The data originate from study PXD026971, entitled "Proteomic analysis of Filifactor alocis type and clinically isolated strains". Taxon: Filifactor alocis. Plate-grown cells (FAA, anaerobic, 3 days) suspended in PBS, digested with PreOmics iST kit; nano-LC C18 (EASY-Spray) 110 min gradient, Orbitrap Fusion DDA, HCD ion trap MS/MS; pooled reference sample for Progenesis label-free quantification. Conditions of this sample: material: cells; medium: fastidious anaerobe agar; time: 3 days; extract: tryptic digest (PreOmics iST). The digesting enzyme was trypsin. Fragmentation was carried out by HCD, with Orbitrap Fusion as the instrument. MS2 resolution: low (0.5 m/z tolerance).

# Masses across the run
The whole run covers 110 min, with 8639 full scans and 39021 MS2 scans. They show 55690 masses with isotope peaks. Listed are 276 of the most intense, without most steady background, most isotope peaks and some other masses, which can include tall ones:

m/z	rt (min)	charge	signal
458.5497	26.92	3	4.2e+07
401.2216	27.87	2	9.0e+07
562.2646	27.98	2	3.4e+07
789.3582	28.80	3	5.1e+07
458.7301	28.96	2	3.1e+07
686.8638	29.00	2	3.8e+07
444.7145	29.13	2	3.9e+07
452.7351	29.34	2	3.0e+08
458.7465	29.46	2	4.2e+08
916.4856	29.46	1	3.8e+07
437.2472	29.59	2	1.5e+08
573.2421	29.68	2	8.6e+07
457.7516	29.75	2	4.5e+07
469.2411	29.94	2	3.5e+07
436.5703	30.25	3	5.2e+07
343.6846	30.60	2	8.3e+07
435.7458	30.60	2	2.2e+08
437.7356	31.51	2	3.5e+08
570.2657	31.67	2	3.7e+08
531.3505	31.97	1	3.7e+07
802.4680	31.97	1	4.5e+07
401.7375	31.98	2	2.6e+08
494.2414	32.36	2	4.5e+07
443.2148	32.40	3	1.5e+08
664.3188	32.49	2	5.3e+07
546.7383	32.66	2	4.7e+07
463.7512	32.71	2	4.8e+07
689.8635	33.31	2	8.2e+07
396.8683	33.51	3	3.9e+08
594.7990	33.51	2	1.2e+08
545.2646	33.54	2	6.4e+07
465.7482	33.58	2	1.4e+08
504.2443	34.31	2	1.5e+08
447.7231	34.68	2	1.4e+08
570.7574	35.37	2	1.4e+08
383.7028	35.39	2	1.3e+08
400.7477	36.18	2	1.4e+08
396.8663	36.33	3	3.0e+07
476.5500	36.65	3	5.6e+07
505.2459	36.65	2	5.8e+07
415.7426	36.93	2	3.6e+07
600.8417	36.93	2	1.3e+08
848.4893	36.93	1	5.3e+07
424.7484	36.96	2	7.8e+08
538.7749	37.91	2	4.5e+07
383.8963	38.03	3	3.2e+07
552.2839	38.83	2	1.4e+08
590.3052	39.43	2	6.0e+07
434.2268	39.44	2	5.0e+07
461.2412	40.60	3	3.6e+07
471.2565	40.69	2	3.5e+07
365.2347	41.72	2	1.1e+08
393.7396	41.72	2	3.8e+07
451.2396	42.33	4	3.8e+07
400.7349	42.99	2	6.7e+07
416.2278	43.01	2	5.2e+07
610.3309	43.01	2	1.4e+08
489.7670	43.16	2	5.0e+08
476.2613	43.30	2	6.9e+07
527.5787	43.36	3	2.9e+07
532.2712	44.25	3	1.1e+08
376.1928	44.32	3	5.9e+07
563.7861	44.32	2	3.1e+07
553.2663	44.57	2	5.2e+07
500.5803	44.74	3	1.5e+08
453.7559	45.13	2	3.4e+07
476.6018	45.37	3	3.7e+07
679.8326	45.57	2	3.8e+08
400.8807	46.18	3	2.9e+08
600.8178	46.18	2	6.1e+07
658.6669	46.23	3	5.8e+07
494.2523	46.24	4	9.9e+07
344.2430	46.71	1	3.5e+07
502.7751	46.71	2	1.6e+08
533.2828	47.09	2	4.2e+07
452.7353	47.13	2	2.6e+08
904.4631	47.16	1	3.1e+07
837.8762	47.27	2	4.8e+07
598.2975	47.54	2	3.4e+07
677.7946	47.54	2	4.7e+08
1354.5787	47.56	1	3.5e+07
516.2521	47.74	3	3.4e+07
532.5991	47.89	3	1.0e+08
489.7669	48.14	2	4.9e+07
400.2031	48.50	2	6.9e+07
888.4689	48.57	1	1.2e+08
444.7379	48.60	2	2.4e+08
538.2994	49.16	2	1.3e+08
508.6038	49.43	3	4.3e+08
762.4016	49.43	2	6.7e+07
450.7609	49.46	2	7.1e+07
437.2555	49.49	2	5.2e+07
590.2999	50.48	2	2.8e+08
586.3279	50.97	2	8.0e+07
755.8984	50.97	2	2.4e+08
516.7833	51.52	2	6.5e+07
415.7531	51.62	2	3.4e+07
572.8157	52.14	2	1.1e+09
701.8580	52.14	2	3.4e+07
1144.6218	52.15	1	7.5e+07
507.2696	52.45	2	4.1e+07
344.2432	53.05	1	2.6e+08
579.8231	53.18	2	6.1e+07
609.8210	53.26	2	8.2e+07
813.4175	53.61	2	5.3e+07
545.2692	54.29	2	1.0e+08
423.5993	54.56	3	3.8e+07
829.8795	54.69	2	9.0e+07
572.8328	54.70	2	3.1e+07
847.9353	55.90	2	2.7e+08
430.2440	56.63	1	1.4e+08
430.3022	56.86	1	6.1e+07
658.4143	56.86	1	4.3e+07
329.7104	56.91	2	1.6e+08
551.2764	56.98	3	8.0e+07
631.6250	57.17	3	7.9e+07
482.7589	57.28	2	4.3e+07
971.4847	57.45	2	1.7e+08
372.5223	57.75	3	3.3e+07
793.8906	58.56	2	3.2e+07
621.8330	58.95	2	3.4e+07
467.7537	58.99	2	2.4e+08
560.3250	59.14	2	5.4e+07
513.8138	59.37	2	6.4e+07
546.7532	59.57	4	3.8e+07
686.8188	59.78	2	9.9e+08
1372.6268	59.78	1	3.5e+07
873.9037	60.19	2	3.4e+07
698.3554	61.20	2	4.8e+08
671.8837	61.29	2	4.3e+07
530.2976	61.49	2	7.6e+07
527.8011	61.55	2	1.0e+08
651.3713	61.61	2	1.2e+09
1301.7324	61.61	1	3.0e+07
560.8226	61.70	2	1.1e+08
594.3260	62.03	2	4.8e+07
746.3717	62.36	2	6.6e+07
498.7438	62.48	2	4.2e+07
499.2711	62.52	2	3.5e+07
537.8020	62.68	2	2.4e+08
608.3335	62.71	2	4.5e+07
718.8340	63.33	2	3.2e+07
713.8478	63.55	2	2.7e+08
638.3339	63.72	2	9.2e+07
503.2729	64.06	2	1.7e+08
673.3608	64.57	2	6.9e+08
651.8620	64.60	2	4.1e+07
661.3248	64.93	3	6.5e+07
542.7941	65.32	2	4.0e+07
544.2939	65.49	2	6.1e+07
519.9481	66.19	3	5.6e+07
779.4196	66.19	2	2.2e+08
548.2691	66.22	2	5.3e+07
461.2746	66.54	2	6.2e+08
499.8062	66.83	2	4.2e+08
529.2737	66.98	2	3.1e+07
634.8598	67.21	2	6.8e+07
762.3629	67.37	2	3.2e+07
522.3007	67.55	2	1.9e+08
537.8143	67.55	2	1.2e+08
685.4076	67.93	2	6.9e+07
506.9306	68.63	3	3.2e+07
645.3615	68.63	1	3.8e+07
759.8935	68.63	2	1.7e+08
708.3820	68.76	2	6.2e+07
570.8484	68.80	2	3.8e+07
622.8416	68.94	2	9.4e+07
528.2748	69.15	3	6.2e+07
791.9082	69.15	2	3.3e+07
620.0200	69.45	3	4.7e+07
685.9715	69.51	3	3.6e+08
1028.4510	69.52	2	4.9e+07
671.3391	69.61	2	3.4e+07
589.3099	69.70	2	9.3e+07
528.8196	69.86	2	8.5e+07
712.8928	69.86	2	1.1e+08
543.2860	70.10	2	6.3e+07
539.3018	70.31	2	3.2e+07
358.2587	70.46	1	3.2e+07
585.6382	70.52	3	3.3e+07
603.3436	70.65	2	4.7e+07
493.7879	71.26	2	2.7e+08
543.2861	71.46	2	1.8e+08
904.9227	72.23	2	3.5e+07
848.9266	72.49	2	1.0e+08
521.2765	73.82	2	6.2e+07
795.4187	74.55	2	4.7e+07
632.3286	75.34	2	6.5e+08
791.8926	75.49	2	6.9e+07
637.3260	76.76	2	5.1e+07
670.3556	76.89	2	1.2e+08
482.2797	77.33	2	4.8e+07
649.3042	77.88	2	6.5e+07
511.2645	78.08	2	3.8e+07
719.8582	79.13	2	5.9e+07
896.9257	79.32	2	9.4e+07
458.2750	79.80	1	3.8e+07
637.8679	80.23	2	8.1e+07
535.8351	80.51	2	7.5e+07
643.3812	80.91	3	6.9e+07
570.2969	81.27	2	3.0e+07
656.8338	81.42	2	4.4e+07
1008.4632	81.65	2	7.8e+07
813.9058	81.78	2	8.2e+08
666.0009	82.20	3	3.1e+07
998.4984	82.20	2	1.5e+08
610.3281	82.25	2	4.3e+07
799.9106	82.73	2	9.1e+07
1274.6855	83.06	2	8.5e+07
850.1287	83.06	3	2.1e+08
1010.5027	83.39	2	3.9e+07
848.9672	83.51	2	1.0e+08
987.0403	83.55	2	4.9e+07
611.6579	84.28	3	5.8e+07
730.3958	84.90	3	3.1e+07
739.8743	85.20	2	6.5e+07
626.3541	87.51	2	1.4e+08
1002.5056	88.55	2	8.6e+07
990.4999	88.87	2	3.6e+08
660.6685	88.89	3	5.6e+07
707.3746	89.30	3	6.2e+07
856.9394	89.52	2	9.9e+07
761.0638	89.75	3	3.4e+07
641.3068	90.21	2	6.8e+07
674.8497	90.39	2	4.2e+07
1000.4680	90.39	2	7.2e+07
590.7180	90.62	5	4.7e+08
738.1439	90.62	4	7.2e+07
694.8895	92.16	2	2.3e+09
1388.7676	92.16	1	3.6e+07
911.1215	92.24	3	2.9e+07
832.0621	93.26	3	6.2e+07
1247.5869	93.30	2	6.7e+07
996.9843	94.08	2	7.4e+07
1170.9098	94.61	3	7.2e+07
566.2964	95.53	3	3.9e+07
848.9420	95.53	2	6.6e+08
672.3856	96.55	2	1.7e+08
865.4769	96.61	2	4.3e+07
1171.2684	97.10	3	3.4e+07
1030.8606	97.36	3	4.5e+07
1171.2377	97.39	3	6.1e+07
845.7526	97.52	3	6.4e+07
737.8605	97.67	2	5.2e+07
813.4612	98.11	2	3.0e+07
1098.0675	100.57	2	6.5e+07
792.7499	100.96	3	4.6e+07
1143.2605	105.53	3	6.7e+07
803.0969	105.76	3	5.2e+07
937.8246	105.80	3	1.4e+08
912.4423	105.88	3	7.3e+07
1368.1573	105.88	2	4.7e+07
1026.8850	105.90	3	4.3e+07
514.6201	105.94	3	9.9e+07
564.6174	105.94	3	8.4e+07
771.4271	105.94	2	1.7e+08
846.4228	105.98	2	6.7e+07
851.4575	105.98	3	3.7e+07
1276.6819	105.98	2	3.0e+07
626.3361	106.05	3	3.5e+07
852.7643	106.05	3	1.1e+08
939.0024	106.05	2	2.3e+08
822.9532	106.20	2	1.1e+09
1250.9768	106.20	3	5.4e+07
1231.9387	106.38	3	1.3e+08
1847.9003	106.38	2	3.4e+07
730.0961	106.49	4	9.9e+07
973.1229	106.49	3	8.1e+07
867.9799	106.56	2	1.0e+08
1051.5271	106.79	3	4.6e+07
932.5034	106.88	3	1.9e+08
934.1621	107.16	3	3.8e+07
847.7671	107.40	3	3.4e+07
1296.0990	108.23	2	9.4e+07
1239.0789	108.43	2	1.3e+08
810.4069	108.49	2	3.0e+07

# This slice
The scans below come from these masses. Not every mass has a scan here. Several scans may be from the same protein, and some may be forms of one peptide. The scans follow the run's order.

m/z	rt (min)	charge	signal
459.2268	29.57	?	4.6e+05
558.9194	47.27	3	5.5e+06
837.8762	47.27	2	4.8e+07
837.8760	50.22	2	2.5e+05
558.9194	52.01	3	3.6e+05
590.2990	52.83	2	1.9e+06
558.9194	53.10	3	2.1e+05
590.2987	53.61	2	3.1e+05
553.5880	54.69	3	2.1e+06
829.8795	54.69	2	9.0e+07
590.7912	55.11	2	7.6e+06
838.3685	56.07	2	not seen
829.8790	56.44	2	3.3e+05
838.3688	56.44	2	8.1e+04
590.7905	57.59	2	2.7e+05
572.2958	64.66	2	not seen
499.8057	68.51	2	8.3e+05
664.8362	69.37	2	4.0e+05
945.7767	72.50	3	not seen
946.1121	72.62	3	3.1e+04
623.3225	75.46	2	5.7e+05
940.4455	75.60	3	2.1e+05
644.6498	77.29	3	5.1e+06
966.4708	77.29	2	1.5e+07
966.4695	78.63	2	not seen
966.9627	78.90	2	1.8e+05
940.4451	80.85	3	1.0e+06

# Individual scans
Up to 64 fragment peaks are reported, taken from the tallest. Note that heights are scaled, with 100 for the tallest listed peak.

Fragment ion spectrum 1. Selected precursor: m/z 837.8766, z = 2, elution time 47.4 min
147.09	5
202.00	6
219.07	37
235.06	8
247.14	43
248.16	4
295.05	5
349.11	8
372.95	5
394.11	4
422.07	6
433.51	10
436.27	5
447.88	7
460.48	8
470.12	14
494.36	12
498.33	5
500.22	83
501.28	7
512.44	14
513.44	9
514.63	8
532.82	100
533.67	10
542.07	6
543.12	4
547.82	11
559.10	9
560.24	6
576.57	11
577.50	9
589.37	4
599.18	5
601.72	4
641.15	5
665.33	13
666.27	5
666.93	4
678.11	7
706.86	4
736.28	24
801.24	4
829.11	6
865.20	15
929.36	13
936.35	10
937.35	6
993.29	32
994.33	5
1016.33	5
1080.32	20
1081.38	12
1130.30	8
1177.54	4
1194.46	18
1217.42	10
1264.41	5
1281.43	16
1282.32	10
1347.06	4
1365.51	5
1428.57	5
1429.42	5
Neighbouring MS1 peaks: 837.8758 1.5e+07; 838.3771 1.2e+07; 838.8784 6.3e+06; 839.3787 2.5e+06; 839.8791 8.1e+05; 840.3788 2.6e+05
Peak identities: 247.14 [b2], 219.07 [a2], 993.29 [y10], 736.28 [y7], 1080.32 [y11], 1194.46 [y12], 1281.43 [y13], 865.20 [y8], 665.33 [y6 or b6-NH3], 1081.38 [y11+i], 936.35 [y9], 433.51 [y8^2], 1282.32 [y13+i], 937.35 [y9+i], 422.07 [y4], 147.09 [y1], 1264.41 [y13-NH3], 1429.42 [y14+i], 1428.57 [y14], 641.15 [y13^2], 994.33 [y10+i], 394.11 [b3]
What it could be:
- VFFSNSGAEANEGAM[Oxidation]K	secure

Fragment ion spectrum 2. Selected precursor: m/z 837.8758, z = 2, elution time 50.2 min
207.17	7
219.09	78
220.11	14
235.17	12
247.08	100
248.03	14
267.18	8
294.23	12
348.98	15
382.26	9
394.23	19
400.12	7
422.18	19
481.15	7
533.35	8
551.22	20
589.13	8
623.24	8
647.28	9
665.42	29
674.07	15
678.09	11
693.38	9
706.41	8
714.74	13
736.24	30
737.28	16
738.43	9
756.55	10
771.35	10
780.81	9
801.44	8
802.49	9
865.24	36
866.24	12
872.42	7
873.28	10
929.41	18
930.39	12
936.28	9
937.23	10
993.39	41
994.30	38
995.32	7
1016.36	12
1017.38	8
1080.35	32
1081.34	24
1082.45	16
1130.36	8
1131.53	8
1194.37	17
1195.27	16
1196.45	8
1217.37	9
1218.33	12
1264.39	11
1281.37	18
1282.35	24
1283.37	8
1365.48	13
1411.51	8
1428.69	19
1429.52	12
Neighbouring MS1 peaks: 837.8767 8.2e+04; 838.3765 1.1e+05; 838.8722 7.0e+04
The same precursor as scan 1, but 3 min later. Recurring here: scan 1's y7, y8, y9, y10, y11, y12, y13 and y14.
Peak identities: 247.08 [b2], 219.09 [a2], 993.39 [y10], 865.24 [y8], 1080.35 [y11], 736.24 [y7], 665.42 [y6 or b6-NH3], 1081.34 [y11+i], 551.22 [y5], 422.18 [y4], 394.23 [b3], 1428.69 [y14], 1281.37 [y13], 1194.37 [y12], 737.28 [y7+i], 1195.27 [y12+i], 714.74 [y14^2], 866.24 [y8+i], 294.23 [y2], 1429.52 [y14+i], 1264.39 [y13-NH3], 936.28 [y9], 647.28 [y6-H2O], 533.35 [y5-H2O], 1411.51 [y14-NH3], 481.15 [b4]
What it could be:
- VFFSNSGAEANEGAM[Oxidation]K	secure

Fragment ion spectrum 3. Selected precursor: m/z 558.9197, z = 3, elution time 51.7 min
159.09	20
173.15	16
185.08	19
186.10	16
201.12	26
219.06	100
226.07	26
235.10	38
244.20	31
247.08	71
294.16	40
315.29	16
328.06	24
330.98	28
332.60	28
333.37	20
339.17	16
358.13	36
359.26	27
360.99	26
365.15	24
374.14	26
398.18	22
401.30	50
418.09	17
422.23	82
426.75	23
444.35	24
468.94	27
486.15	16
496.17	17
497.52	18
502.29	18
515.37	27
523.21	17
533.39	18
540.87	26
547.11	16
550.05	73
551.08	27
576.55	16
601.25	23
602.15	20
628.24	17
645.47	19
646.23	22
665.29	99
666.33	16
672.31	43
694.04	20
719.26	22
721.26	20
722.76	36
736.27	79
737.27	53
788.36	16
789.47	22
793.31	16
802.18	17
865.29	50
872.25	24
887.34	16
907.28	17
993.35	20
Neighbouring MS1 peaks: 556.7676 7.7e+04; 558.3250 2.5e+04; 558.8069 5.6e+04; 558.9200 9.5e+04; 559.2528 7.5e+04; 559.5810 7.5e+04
Same neutral mass as scan 2, in a different charge state, but 2 min later. Shared peaks include scan 2's b2, y2, y4, y7, y8 and y10.
Peak identities: 219.06 [a2], 665.29 [y6], 422.23 [y4], 736.27 [y7], 247.08 [b2], 865.29 [y8], 294.16 [y2], 468.94 [y9^2], 540.87 [y11^2], 365.15 [y3], 719.26 [y7-NH3], 721.26 [b7-H2O], 993.35 [y10], 788.36 [y15^2], 666.33 [y6+i]
What it could be:
- VFFSNSGAEANEGAM[Oxidation]K	secure

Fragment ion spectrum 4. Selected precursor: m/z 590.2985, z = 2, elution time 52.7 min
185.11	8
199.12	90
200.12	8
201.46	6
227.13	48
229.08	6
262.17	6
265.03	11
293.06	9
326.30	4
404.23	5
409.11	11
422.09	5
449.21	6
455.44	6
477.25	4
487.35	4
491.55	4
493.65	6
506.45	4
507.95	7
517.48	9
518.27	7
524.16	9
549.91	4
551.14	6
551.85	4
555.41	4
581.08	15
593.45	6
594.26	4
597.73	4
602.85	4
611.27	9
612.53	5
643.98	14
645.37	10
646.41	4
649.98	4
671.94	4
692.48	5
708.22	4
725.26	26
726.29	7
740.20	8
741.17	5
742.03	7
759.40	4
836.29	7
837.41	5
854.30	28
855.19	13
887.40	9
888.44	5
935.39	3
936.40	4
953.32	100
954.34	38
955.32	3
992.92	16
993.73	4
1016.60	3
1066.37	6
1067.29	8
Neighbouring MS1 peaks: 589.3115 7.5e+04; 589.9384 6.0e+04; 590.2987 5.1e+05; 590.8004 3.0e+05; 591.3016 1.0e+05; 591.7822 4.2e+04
Peak identities: 953.32 [y8], 199.12 [a2], 227.13 [b2], 954.34 [y8+i], 854.30 [y7], 725.26 [y6], 581.08 [precursor-H2O^2], 855.19 [y7+i], 409.11 [y3], 524.16 [y4], 611.27 [y5], 836.29 [y7-H2O], 726.29 [y6+i], 262.17 [y2], 1066.37 [y9], 708.22 [y6-NH3], 326.30 [b3], 936.40 [y8-NH3], 477.25 [y8^2], 935.39 [y8-H2O]
What it could be:
- IIVENSDFDK	secure

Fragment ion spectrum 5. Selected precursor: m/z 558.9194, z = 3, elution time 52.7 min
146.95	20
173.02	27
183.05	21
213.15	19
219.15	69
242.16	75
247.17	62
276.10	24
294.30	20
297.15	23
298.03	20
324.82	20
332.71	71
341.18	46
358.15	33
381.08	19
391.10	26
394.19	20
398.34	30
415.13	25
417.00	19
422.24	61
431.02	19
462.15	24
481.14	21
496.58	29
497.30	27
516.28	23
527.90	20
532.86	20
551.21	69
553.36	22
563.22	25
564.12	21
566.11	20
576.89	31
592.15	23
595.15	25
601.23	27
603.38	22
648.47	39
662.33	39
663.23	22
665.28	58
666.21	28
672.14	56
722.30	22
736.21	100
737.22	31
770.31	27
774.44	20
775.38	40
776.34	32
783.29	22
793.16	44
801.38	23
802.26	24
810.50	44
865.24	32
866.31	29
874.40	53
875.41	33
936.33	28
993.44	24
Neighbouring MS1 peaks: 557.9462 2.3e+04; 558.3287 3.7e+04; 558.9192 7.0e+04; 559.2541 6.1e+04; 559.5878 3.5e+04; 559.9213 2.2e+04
Same neutral mass as scan 2, at another charge, but 3 min later. Recurring here: that scan's b3, b4, y4, y5, y7, y8, y9 and y10.
Peak identities: 736.21 [y7], 219.15 [a2], 551.21 [y5], 247.17 [b2], 422.24 [y4], 665.28 [y6], 810.50 [b8], 865.24 [y8], 737.22 [y7+i], 666.21 [y6+i], 936.33 [y9], 497.30 [y10^2], 563.22 [b11^2], 595.15 [b5], 993.44 [y10], 276.10 [y2-H2O or y5^2], 722.30 [b7-NH3], 183.05 [y3^2], 481.14 [b4], 394.19 [b3]
What it could be:
- VFFSNSGAEANEGAM[Oxidation]K	secure

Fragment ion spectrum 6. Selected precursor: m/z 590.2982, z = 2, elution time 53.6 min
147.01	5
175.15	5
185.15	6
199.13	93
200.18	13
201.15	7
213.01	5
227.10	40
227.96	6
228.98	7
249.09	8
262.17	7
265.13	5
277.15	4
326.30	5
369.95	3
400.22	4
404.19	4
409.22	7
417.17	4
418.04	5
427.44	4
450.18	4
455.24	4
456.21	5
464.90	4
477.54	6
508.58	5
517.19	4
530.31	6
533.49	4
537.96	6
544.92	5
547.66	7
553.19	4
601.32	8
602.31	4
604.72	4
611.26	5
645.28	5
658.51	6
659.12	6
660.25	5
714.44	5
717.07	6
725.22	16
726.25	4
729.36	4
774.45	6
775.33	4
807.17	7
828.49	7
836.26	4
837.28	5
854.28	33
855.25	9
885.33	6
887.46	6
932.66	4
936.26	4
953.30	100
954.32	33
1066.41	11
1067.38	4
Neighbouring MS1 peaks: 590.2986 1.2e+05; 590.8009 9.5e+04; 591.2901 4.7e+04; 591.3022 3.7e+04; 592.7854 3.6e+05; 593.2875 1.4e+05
The same precursor as scan 4. The peaks in common include scan 4's b3, y2, y3, y5, y6, y7, y8 and y9.
Peak identities: 953.30 [y8], 199.13 [a2], 227.10 [b2], 954.32 [y8+i], 854.28 [y7], 725.22 [y6], 1066.41 [y9], 855.25 [y7+i], 409.22 [y3], 262.17 [y2], 611.26 [y5], 147.01 [y1], 326.30 [b3], 837.28 [y7-NH3], 836.26 [y7-H2O], 1067.38 [y9+i], 726.25 [y6+i], 455.24 [b4]
What it could be:
- IIVENSDFDK	secure

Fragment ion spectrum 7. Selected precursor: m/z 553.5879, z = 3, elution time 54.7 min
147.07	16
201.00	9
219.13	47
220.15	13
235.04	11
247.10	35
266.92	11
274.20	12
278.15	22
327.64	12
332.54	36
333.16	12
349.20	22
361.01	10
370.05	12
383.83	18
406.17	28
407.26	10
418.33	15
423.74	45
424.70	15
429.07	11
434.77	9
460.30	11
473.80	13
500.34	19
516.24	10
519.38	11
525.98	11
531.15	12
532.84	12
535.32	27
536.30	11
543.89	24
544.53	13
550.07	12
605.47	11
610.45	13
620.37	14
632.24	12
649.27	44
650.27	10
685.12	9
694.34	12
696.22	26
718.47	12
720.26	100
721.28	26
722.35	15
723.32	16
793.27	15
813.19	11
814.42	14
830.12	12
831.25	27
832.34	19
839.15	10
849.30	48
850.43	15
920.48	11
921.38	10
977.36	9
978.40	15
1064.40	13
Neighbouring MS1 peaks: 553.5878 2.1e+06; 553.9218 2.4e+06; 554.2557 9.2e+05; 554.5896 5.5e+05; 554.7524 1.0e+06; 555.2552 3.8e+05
Compared with scan 5, the neutral mass is about 15.99 Da lighter. Shared peaks include that scan's b2. Moved by the same mass: that scan's y4 to 406.17, y5 to 535.32, y6 to 649.27, y7 to 720.26, y8 to 849.30.
Peak identities: 720.26 [y7], 849.30 [y8], 219.13 [a2], 649.27 [y6], 247.10 [b2], 406.17 [y4], 535.32 [y5], 349.20 [y3], 278.15 [y2], 147.07 [y1], 850.43 [y8+i], 1064.40 [y11], 632.24 [y6-NH3], 532.84 [y11^2], 920.48 [y9], 536.30 [y5+i], 407.26 [y4+i], 650.27 [y6+i], 977.36 [y10]
What it could be:
- VFFSNSGAEANEGAMK	secure

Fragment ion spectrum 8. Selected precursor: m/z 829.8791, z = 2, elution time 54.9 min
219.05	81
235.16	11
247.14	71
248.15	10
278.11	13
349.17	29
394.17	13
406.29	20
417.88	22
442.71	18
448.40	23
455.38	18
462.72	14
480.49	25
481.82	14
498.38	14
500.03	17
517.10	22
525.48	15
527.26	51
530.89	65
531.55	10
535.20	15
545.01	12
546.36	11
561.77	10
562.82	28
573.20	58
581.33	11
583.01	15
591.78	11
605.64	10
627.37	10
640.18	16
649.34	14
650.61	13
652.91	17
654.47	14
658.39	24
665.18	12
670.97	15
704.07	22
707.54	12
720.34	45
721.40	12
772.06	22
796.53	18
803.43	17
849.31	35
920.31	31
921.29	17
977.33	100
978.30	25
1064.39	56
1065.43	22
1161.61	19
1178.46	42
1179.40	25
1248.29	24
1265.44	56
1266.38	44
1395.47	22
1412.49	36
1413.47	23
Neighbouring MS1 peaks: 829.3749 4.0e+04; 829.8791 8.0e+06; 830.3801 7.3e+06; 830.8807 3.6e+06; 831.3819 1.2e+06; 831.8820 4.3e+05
Same neutral mass as scan 7, in a different charge state and at about the same time. Shared peaks include scan 7's y4, y5, y6, y7, y8, y9, y10 and y11.
Peak identities: 977.33 [y10], 219.05 [a2], 247.14 [b2], 1064.39 [y11], 1265.44 [y13], 720.34 [y7], 1266.38 [y13+i], 1178.46 [y12], 1412.49 [y14], 849.31 [y8], 920.31 [y9], 349.17 [y3], 1179.40 [y12+i], 978.30 [y10+i], 1413.47 [y14+i], 1065.43 [y11+i], 406.29 [y4], 921.29 [y9+i], 535.20 [y5], 649.34 [y6], 278.11 [y2], 394.17 [b3], 721.40 [y7+i], 665.18 [b6-NH3]
What it could be:
- VFFSNSGAEANEGAMK	secure

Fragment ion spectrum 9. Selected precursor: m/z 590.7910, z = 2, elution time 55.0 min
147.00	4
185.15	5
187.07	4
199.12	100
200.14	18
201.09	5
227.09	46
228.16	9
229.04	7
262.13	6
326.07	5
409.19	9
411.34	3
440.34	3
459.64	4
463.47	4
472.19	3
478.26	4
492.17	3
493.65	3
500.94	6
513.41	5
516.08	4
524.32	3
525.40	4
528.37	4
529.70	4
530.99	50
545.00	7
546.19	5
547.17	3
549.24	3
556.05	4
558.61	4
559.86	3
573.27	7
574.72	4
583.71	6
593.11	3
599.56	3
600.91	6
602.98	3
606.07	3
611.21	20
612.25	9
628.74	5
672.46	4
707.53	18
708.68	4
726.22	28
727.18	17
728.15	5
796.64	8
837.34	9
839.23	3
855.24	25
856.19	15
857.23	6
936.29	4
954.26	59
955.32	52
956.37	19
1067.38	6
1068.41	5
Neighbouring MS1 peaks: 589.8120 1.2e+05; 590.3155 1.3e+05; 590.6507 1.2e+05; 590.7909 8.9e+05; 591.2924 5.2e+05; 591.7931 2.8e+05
Relative to scan 4, this peptide measures about 0.99 Da heavier. Recurring here: scan 4's b2, y2, y3, y4 and y5.
Peak identities: 199.12 [a2], 954.26 [y8], 227.09 [b2], 726.22 [y6], 855.24 [y7], 611.21 [y5], 727.18 [y6+i], 856.19 [y7+i], 612.25 [y5+i], 837.34 [y7-H2O], 409.19 [y3], 262.13 [y2], 1067.38 [y9], 147.00 [y1], 936.29 [y8-H2O], 593.11 [y5-H2O], 524.32 [y4]
What it could be:
- IIVEN[Deamidated]SDFDK	secure

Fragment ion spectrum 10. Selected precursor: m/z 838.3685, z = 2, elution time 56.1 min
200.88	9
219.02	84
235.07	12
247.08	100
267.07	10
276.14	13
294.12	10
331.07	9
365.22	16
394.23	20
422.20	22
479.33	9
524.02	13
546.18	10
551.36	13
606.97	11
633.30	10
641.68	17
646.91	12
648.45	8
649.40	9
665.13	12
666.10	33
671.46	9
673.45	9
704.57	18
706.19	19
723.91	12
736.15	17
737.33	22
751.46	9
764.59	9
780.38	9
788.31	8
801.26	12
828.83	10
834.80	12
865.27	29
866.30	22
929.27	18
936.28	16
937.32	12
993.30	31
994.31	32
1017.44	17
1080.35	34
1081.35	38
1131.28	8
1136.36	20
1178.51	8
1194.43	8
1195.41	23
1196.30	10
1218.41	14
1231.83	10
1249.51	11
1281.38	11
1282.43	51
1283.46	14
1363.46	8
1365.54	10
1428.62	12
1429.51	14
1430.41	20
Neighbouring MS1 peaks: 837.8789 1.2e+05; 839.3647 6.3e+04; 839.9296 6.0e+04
Against scan 1, the neutral mass is about 0.98 Da heavier. Shared peaks include scan 1's b2, b3 and y4.
Peak identities: 247.08 [b2], 219.02 [a2], 1282.43 [y13], 1081.35 [y11], 666.10 [y6], 994.31 [y10], 993.30 [b10-NH3], 1195.41 [y12], 866.30 [y8], 422.20 [y4], 737.33 [y7], 394.23 [b3], 641.68 [y13^2], 365.22 [y3], 1283.46 [y13+i], 1429.51 [y14], 276.14 [y2-H2O], 937.32 [y9], 1196.30 [y12+i], 294.12 [y2], 1365.54 [b14-NH3]
What it could be:
- VFFSNSGAEAN[Deamidated]EGAM[Oxidation]K	probable
- VFFSN[Deamidated]SGAEANEGAM[Oxidation]K	outside chance

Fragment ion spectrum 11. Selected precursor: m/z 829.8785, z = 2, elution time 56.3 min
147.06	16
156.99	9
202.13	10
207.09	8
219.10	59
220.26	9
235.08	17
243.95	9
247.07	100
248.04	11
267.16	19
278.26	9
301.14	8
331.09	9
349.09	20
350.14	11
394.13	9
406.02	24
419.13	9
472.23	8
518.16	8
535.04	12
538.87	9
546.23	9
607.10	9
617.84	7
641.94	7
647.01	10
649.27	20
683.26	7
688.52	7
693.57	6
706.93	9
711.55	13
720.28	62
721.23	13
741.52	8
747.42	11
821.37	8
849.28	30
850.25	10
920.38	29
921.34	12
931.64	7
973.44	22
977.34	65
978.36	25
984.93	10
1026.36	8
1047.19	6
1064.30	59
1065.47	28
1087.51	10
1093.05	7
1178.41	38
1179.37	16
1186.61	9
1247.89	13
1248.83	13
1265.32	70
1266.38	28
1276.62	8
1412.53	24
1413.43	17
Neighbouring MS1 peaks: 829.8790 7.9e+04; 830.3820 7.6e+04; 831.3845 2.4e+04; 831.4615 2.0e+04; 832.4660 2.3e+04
The same neutral mass as scan 7, at another charge, but 2 min later. The peaks in common include that scan's y4, y5, y6, y7, y8, y9, y10 and y11.
Peak identities: 247.07 [b2], 1265.32 [y13], 977.34 [y10], 720.28 [y7], 219.10 [a2], 1064.30 [y11], 1178.41 [y12], 849.28 [y8], 920.38 [y9], 1065.47 [y11+i], 1266.38 [y13+i], 978.36 [y10+i], 1412.53 [y14], 406.02 [y4], 649.27 [y6], 349.09 [y3], 1413.43 [y14+i], 147.06 [y1], 1179.37 [y12+i], 535.04 [y5], 850.25 [y8+i], 394.13 [b3], 706.93 [y14^2], 331.09 [y3-H2O], 518.16 [y5-NH3]
What it could be:
- VFFSNSGAEANEGAMK	secure

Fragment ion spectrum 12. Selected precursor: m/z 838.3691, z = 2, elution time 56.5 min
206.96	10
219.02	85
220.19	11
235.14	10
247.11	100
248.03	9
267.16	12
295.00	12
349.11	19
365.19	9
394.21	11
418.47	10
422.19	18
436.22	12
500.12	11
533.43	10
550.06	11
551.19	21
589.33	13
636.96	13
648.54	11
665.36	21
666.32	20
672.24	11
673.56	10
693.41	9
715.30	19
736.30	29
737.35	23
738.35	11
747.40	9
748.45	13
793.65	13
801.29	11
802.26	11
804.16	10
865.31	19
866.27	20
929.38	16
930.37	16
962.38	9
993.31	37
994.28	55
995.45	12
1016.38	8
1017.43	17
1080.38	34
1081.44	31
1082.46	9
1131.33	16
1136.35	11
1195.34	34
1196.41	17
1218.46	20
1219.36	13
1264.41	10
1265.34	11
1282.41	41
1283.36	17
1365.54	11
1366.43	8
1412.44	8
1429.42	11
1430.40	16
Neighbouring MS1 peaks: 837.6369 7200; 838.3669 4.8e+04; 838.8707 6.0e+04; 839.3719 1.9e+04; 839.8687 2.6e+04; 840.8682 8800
The same precursor as scan 10 and at about the same time. The peaks in common include scan 10's y3, y4, y8, y10, y11, y12, y13 and y14.
Peak identities: 247.11 [b2], 219.02 [a2], 994.28 [y10], 1282.41 [y13], 993.31 [b10-NH3], 1195.34 [y12], 1081.44 [y11], 665.36 [b6-NH3], 551.19 [y5], 866.27 [y8], 715.30 [y14^2], 422.19 [y4], 1283.36 [y13+i], 1196.41 [y12+i], 995.45 [y10+i], 1365.54 [b14-NH3], 1429.42 [y14], 394.21 [b3], 1264.41 [y13-H2O], 1082.46 [y11+i], 365.19 [y3], 1412.44 [y14-NH3], 1366.43 [b14-NH3+i]
What it could be:
- VFFSNSGAEAN[Deamidated]EGAM[Oxidation]K	favoured
- VFFSN[Deamidated]SGAEANEGAM[Oxidation]K	outside chance

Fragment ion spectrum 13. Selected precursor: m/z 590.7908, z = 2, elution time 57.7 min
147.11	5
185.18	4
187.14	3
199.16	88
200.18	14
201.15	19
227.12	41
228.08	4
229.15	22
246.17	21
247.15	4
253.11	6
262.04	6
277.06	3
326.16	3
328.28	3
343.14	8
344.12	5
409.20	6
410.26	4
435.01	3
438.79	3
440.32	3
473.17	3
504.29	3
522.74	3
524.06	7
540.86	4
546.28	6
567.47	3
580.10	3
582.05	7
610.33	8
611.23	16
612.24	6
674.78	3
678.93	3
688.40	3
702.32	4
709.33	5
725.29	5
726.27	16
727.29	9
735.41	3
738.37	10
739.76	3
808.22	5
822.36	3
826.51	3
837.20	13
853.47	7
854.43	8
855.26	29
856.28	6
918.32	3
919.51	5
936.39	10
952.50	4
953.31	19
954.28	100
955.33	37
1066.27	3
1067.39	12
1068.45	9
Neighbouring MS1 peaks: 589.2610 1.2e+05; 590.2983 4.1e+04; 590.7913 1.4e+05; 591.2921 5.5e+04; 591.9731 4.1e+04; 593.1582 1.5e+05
The same precursor as scan 9, but 3 min later. Recurring here: scan 9's y2, y3, y4, y5, y6, y7, y8 and y9.
Peak identities: 954.28 [y8], 199.16 [a2], 227.12 [b2], 955.33 [y8+i], 855.26 [y7], 611.23 [y5], 726.27 [y6], 837.20 [y7-H2O], 1067.39 [y9], 936.39 [y8-H2O], 727.29 [y6+i], 1068.45 [y9+i], 524.06 [y4], 856.28 [y7+i], 612.24 [y5+i], 409.20 [y3], 262.04 [y2], 147.11 [y1], 919.51 [b8], 326.16 [b3]
What it could be:
- IIVEN[Deamidated]SDFDK	probable

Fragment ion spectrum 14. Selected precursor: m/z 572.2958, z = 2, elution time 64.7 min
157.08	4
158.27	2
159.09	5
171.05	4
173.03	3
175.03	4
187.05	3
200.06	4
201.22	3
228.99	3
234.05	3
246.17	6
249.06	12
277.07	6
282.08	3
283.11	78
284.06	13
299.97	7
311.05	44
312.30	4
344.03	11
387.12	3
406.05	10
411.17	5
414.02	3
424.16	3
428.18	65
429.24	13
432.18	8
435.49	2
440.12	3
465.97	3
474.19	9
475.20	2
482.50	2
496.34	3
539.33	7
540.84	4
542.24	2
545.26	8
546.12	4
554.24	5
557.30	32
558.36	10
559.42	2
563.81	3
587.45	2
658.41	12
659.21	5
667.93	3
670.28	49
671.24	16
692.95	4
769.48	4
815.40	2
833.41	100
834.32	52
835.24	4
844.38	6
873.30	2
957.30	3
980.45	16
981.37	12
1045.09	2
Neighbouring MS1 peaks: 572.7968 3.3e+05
Peak identities: 833.41 [y7], 283.11 [a2], 428.18 [y4], 834.32 [y7+i], 670.28 [y6], 311.05 [b2], 557.30 [y5], 980.45 [y8], 671.24 [y6+i], 429.24 [y4+i], 981.37 [y8+i], 558.36 [y5+i], 474.19 [b3], 539.33 [y5-H2O], 411.17 [y4-NH3], 157.08 [y1-H2O], 175.03 [y1], 475.20 [b3+i], 815.40 [y7-H2O]
What it could be:
- YFYIEPGVR	secure

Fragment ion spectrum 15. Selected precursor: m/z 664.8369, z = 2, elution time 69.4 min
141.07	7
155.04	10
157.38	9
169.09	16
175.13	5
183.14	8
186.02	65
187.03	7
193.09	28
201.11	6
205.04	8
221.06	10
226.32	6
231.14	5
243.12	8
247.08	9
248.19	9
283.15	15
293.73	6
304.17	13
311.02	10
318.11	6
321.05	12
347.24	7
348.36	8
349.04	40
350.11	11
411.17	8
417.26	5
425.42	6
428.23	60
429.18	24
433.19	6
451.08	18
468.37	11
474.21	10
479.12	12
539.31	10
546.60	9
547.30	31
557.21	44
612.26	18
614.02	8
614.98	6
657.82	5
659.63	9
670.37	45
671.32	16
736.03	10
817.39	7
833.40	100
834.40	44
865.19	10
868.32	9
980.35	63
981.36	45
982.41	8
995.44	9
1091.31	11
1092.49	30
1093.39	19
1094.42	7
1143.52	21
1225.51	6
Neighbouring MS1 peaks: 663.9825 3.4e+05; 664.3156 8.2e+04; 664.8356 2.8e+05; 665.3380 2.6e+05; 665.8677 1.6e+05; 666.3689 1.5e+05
Against scan 14, this peptide measures about 185.08 Da heavier. Recurring here: scan 14's y1, y4, y5, y6 and y7.
Peak identities: 833.40 [y7], 186.02 [b2], 980.35 [y8 or b8-H2O], 428.23 [y4], 670.37 [y6], 557.21 [y5], 834.40 [y7+i], 349.04 [b3], 1143.52 [y9], 671.32 [y6+i], 169.09 [b2-NH3], 479.12 [b4-NH3], 321.05 [a3], 350.11 [b3+i], 539.31 [y5-H2O], 411.17 [y4-NH3], 417.26 [y7^2], 175.13 [y1]
What it could be:
- ANYFYIEPGVR	secure

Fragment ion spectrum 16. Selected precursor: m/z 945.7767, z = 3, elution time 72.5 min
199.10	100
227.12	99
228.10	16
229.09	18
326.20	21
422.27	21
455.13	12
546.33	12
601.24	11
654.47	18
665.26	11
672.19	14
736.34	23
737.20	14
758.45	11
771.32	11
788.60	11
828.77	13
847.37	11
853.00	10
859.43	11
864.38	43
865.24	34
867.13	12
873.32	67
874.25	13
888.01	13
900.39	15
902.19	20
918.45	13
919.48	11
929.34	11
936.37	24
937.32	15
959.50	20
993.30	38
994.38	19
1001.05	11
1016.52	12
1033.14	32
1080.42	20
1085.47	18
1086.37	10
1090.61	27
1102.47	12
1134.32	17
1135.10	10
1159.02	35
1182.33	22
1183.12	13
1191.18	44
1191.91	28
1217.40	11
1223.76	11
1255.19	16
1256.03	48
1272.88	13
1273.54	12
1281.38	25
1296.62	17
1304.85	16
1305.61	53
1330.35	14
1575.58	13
Compared with scan 1, the neutral mass is about 1160.57 Da heavier. Shared peaks include that scan's y4, y7, y9, y10, y11 and y13.
Peak identities: 199.10 [a2], 227.12 [b2], 1256.03 [y23^2], 1191.18 [y22^2], 993.30 [y10], 1033.14 [y19^2], 1090.61 [y20^2], 1281.38 [y13], 936.37 [y9], 736.34 [y7], 326.20 [b3], 422.27 [y4], 959.50 [y18^2], 1080.42 [y11], 902.19 [y17^2 or y25-H2O^3], 994.38 [y10+i], 1134.32 [y21^2 or b21-H2O^2], 1304.85 [y24^2], 937.32 [y9+i], 900.39 [b8-H2O], 737.20 [y7+i], 1575.58 [y15], 918.45 [b8], 455.13 [b4], 665.26 [y6], 847.37 [y8-H2O], 788.60 [y15^2 or y22-H2O^3], 771.32 [b7]
What it could be:
- IIVENSDFDKVFFSNSGAEANEGAM[Oxidation]K	secure

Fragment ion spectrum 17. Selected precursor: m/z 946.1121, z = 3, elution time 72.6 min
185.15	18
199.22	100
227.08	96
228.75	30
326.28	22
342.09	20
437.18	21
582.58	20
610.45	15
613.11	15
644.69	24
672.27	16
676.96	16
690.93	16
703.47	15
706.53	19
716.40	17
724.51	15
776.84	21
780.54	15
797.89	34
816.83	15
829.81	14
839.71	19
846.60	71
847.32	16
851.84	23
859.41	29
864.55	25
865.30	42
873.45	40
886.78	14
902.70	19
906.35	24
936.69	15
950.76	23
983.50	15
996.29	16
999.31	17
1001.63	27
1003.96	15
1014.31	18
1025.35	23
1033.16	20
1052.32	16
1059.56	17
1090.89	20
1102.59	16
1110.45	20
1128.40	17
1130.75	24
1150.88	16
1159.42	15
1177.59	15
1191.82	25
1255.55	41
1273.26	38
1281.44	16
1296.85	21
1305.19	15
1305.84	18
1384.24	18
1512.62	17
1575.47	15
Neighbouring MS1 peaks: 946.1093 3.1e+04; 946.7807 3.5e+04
Peak identities: 199.22 [a2], 227.08 [b2], 865.30 [y8], 1255.55 [y23^2], 326.28 [b3], 437.18 [b4-H2O], 1090.89 [y20^2], 1033.16 [y19^2], 1281.44 [y13], 847.32 [y8-H2O], 1305.19 [y24^2], 1575.47 [y15]
What it could be:
- IIVENSDFDKVFFSNSGAEANEGAM[Oxidation]K as its M+1 isotope	favoured

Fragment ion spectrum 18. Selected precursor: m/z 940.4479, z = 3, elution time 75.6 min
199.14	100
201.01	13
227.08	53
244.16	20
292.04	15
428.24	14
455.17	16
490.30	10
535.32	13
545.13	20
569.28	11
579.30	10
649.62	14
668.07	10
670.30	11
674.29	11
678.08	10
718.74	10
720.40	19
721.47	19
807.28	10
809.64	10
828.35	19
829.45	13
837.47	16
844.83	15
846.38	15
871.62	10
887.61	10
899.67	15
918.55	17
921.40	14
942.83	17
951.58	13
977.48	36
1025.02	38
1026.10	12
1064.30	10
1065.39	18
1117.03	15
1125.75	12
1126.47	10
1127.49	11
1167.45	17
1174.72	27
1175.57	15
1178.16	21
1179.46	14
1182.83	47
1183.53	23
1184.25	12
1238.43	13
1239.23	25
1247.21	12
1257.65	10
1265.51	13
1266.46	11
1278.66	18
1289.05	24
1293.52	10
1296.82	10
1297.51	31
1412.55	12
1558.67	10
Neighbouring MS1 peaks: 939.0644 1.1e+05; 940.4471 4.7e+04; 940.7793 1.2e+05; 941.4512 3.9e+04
Against scan 16, the neutral mass is about 15.99 Da lighter. The peaks in common include scan 16's b2, b4 and b8. Moved by the same mass, divided by the ion's charge: scan 16's y7 to 720.40, y10 to 977.48, y11 to 1064.30, y13 to 1265.51, y18^2 to 951.58.
Peak identities: 199.14 [a2], 227.08 [b2], 1182.83 [y22^2], 1025.02 [y19^2], 977.48 [y10], 1297.51 [y24^2], 720.40 [y7], 918.55 [b8], 455.17 [b4], 1265.51 [y13], 535.32 [y5], 951.58 [y18^2], 1412.55 [y14], 569.28 [b5], 1266.46 [y13+i], 1064.30 [y11], 1126.47 [y21^2]
What it could be:
- IIVENSDFDKVFFSNSGAEANEGAMK	secure

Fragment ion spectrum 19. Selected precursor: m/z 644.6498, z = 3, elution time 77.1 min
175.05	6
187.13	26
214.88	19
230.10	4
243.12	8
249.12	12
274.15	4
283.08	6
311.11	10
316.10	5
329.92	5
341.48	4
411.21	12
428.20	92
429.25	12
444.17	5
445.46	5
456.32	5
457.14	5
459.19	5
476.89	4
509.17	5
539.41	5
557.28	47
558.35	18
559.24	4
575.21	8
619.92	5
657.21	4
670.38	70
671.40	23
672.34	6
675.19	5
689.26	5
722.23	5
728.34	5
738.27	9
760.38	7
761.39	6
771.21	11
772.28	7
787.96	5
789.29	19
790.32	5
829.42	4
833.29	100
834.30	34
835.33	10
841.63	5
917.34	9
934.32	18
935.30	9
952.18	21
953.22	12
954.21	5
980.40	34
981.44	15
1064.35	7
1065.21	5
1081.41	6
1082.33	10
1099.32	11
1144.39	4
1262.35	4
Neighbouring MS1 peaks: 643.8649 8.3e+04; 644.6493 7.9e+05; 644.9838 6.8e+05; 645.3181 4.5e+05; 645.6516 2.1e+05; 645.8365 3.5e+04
Compared with scan 15, the neutral mass is about 603.27 Da heavier. Shared peaks include scan 15's y1, y4, y5, y6 and y7. Moved by the same mass: that scan's b2 to 789.29 (b7 here), b3 to 952.18 (b8 here).
Peak identities: 833.29 [y7], 428.20 [y4], 670.38 [y6], 557.28 [y5], 980.40 [y8], 834.30 [y7+i], 187.13 [a2], 671.40 [y6+i], 952.18 [b8], 214.88 [b2 or y4^2], 789.29 [b7], 558.35 [y5+i], 934.32 [b8-H2O], 981.44 [y8+i], 953.22 [b8+i], 429.25 [y4+i], 411.21 [y4-NH3], 1099.32 [b9], 771.21 [b7-H2O], 1082.33 [b9-NH3], 935.30 [b8-H2O+i], 175.05 [y1], 1081.41 [b9-H2O], 675.19 [b6], 444.17 [b4], 316.10 [b3], 790.32 [b7+i], 657.21 [b6-H2O], 476.89 [b8^2], 1262.35 [b10], 274.15 [y2]
What it could be:
- TLTQC[Carbamidomethyl]ANYFYIEPGVR	secure

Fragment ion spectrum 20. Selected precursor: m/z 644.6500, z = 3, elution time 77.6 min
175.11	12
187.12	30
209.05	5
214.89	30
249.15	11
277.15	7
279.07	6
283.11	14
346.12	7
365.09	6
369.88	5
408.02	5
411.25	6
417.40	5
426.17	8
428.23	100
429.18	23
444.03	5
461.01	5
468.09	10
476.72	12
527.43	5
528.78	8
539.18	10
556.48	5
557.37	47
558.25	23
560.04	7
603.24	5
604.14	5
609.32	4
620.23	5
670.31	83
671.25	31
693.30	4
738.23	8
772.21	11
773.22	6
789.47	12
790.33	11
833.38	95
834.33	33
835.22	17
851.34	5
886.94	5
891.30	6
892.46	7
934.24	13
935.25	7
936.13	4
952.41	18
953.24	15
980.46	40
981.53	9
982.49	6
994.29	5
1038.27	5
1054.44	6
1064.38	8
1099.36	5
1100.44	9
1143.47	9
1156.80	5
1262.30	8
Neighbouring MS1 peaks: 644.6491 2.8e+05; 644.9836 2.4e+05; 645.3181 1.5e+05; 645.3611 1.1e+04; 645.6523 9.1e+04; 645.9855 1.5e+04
The same precursor as scan 19 and at about the same time. Recurring here: that scan's b8^2, b9, y1, y4, y5, y6, y7 and y8.
Peak identities: 428.23 [y4], 833.38 [y7], 670.31 [y6], 557.37 [y5], 980.46 [y8], 834.33 [y7+i], 671.25 [y6+i], 187.12 [a2], 214.89 [y4^2], 429.18 [y4+i], 558.25 [y5+i], 952.41 [b8], 789.47 [b7], 476.72 [b8^2], 175.11 [y1], 772.21 [b7-NH3], 539.18 [y5-H2O], 981.53 [y8+i], 1143.47 [y9], 426.17 [b4-H2O], 773.22 [b7-NH3+i], 411.25 [y4-NH3], 604.14 [b5], 1099.36 [b9], 417.40 [y7^2]
What it could be:
- TLTQC[Carbamidomethyl]ANYFYIEPGVR	secure

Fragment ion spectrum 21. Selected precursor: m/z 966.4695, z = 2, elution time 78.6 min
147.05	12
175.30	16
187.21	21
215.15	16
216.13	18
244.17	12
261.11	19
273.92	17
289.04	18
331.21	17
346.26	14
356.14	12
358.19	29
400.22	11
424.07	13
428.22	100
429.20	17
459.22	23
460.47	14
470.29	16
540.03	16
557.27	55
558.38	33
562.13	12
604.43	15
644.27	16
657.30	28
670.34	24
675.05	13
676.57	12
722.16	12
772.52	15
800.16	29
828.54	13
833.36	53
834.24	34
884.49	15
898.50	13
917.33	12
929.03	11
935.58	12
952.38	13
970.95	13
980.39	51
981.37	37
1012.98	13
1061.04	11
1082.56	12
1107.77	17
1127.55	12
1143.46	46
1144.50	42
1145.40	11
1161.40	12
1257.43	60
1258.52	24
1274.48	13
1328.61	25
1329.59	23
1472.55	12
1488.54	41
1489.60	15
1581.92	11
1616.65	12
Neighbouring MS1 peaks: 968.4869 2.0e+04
The same neutral mass as scan 19, in a different charge state. The peaks in common include that scan's b6, b8, y2, y4, y5, y6, y7 and y8.
Peak identities: 428.22 [y4], 1257.43 [y10], 557.27 [y5], 833.36 [y7], 980.39 [y8], 1143.46 [y9], 1144.50 [y9+i], 1488.54 [y12], 981.37 [y8+i], 834.24 [y7+i], 657.30 [b6-H2O], 1328.61 [y11], 1258.52 [y10+i], 670.34 [y6], 1329.59 [y11+i], 187.21 [a2], 429.20 [y4+i], 273.92 [y2], 331.21 [y3], 215.15 [b2], 1489.60 [y12+i], 952.38 [b8], 675.05 [b6], 1616.65 [y13]
What it could be:
- TLTQC[Carbamidomethyl]ANYFYIEPGVR	secure

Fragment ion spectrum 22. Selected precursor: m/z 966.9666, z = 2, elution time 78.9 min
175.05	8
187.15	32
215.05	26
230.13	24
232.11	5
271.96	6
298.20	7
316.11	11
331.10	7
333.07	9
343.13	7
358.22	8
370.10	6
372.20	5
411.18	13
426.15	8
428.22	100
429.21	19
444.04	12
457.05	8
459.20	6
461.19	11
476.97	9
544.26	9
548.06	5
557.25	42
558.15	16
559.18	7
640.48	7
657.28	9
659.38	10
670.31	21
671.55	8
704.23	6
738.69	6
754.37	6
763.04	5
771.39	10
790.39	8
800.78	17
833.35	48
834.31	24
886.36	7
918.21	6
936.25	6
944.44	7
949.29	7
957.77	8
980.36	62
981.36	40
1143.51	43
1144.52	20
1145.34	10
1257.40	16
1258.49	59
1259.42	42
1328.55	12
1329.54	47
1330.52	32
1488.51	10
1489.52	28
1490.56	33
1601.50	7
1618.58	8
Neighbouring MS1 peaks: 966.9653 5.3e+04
Relative to scan 20, this peptide measures about 0.99 Da heavier. Shared peaks include that scan's y1, y4, y5, y6, y7, y8 and y9.
Peak identities: 428.22 [y4], 980.36 [y8], 1258.49 [y10], 833.35 [y7], 1329.54 [y11], 1143.51 [y9], 557.25 [y5], 1259.42 [y10+i], 981.36 [y8+i], 187.15 [a2], 1330.52 [y11+i], 1489.52 [y12], 215.05 [b2], 834.31 [y7+i], 670.31 [y6], 1144.52 [y9+i], 429.21 [y4+i], 558.15 [y5+i], 411.18 [y4-NH3], 444.04 [b4], 316.11 [b3], 1488.51 [b12-NH3], 657.28 [b6-H2O], 175.05 [y1], 957.77 [precursor-H2O^2], 790.39 [b7], 426.15 [b4-H2O], 298.20 [b3-H2O], 331.10 [y3], 936.25 [b8-NH3]
What it could be:
- TLTQC[Carbamidomethyl]AN[Deamidated]YFYIEPGVR	probable

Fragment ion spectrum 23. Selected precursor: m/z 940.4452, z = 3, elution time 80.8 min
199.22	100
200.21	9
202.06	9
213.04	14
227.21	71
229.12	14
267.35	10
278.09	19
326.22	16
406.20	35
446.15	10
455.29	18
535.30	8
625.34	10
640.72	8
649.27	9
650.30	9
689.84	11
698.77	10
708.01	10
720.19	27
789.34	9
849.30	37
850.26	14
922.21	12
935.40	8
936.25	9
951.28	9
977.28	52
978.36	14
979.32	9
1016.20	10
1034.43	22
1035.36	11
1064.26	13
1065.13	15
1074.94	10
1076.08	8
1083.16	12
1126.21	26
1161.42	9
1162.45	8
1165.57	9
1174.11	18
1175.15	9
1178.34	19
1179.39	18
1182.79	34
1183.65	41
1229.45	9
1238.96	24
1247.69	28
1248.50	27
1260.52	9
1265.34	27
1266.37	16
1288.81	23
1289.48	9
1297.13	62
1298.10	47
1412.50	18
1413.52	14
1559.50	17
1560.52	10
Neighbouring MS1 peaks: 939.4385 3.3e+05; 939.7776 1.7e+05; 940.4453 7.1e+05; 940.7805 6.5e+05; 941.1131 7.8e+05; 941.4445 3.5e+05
The same precursor as scan 18, but 5 min later. Recurring here: that scan's y10, y11, y13, y14, y18^2, y21^2, y22^2 and y24^2.
Peak identities: 199.22 [a2], 227.21 [b2], 1297.13 [y24^2], 977.28 [y10], 849.30 [y8], 406.20 [y4], 1182.79 [y22^2], 1247.69 [y23^2], 720.19 [y7], 1265.34 [y13], 1126.21 [y21^2], 278.09 [y2], 1178.34 [y12], 1174.11 [y22-H2O^2], 455.29 [b4], 1412.50 [y14], 1559.50 [y15], 1266.37 [y13+i], 326.22 [b3], 850.26 [y8+i], 978.36 [y10+i], 1413.52 [y14+i], 1064.26 [y11], 922.21 [b16^2], 1560.52 [y15+i], 649.27 [y6], 951.28 [y18^2], 1260.52 [b11], 1161.42 [b10 or y12-NH3], 535.30 [y5]
What it could be:
- IIVENSDFDKVFFSNSGAEANEGAMK	secure

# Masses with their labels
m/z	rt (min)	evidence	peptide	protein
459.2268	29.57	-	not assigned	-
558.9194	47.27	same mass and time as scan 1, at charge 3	VFFSNSGAEANEGAM[Oxidation]K	argD
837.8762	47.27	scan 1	VFFSNSGAEANEGAM[Oxidation]K	argD
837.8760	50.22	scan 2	VFFSNSGAEANEGAM[Oxidation]K	argD
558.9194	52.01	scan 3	VFFSNSGAEANEGAM[Oxidation]K	argD
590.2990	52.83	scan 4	IIVENSDFDK	argD
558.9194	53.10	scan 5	VFFSNSGAEANEGAM[Oxidation]K	argD
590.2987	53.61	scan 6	IIVENSDFDK	argD
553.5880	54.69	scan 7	VFFSNSGAEANEGAMK	argD
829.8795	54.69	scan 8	VFFSNSGAEANEGAMK	argD
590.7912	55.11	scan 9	IIVEN[Deamidated]SDFDK	argD
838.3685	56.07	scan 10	VFFSNSGAEAN[Deamidated]EGAM[Oxidation]K (site uncertain)	argD
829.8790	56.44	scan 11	VFFSNSGAEANEGAMK	argD
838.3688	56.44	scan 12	VFFSNSGAEAN[Deamidated]EGAM[Oxidation]K (site uncertain)	argD
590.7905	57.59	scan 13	IIVEN[Deamidated]SDFDK	argD
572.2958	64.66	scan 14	YFYIEPGVR	argD
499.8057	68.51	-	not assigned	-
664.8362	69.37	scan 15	ANYFYIEPGVR	argD
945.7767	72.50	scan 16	IIVENSDFDKVFFSNSGAEANEGAM[Oxidation]K	argD
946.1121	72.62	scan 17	IIVENSDFDKVFFSNSGAEANEGAM[Oxidation]K as its M+1 isotope (uncertain)	argD, if the peptide is right
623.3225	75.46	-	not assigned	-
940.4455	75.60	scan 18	IIVENSDFDKVFFSNSGAEANEGAMK	argD
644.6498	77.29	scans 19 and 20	TLTQC[Carbamidomethyl]ANYFYIEPGVR	argD
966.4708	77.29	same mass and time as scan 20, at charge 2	TLTQC[Carbamidomethyl]ANYFYIEPGVR	argD
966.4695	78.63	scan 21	TLTQC[Carbamidomethyl]ANYFYIEPGVR	argD
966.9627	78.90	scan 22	TLTQC[Carbamidomethyl]AN[Deamidated]YFYIEPGVR	argD
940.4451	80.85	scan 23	IIVENSDFDKVFFSNSGAEANEGAMK	argD

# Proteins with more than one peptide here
- Scans 1, 2, 3, 4, 5, 6, 7, 8, 9, 10, 11, 12, 13, 14, 15, 16, 18, 19, 20, 21, 22 and 23: 6 peptides of Acetylornithine aminotransferase (argD, D6GTY0). These scans cover residues 75-90 and 94-119 of its 404 residues. Scan 17 may belong here too.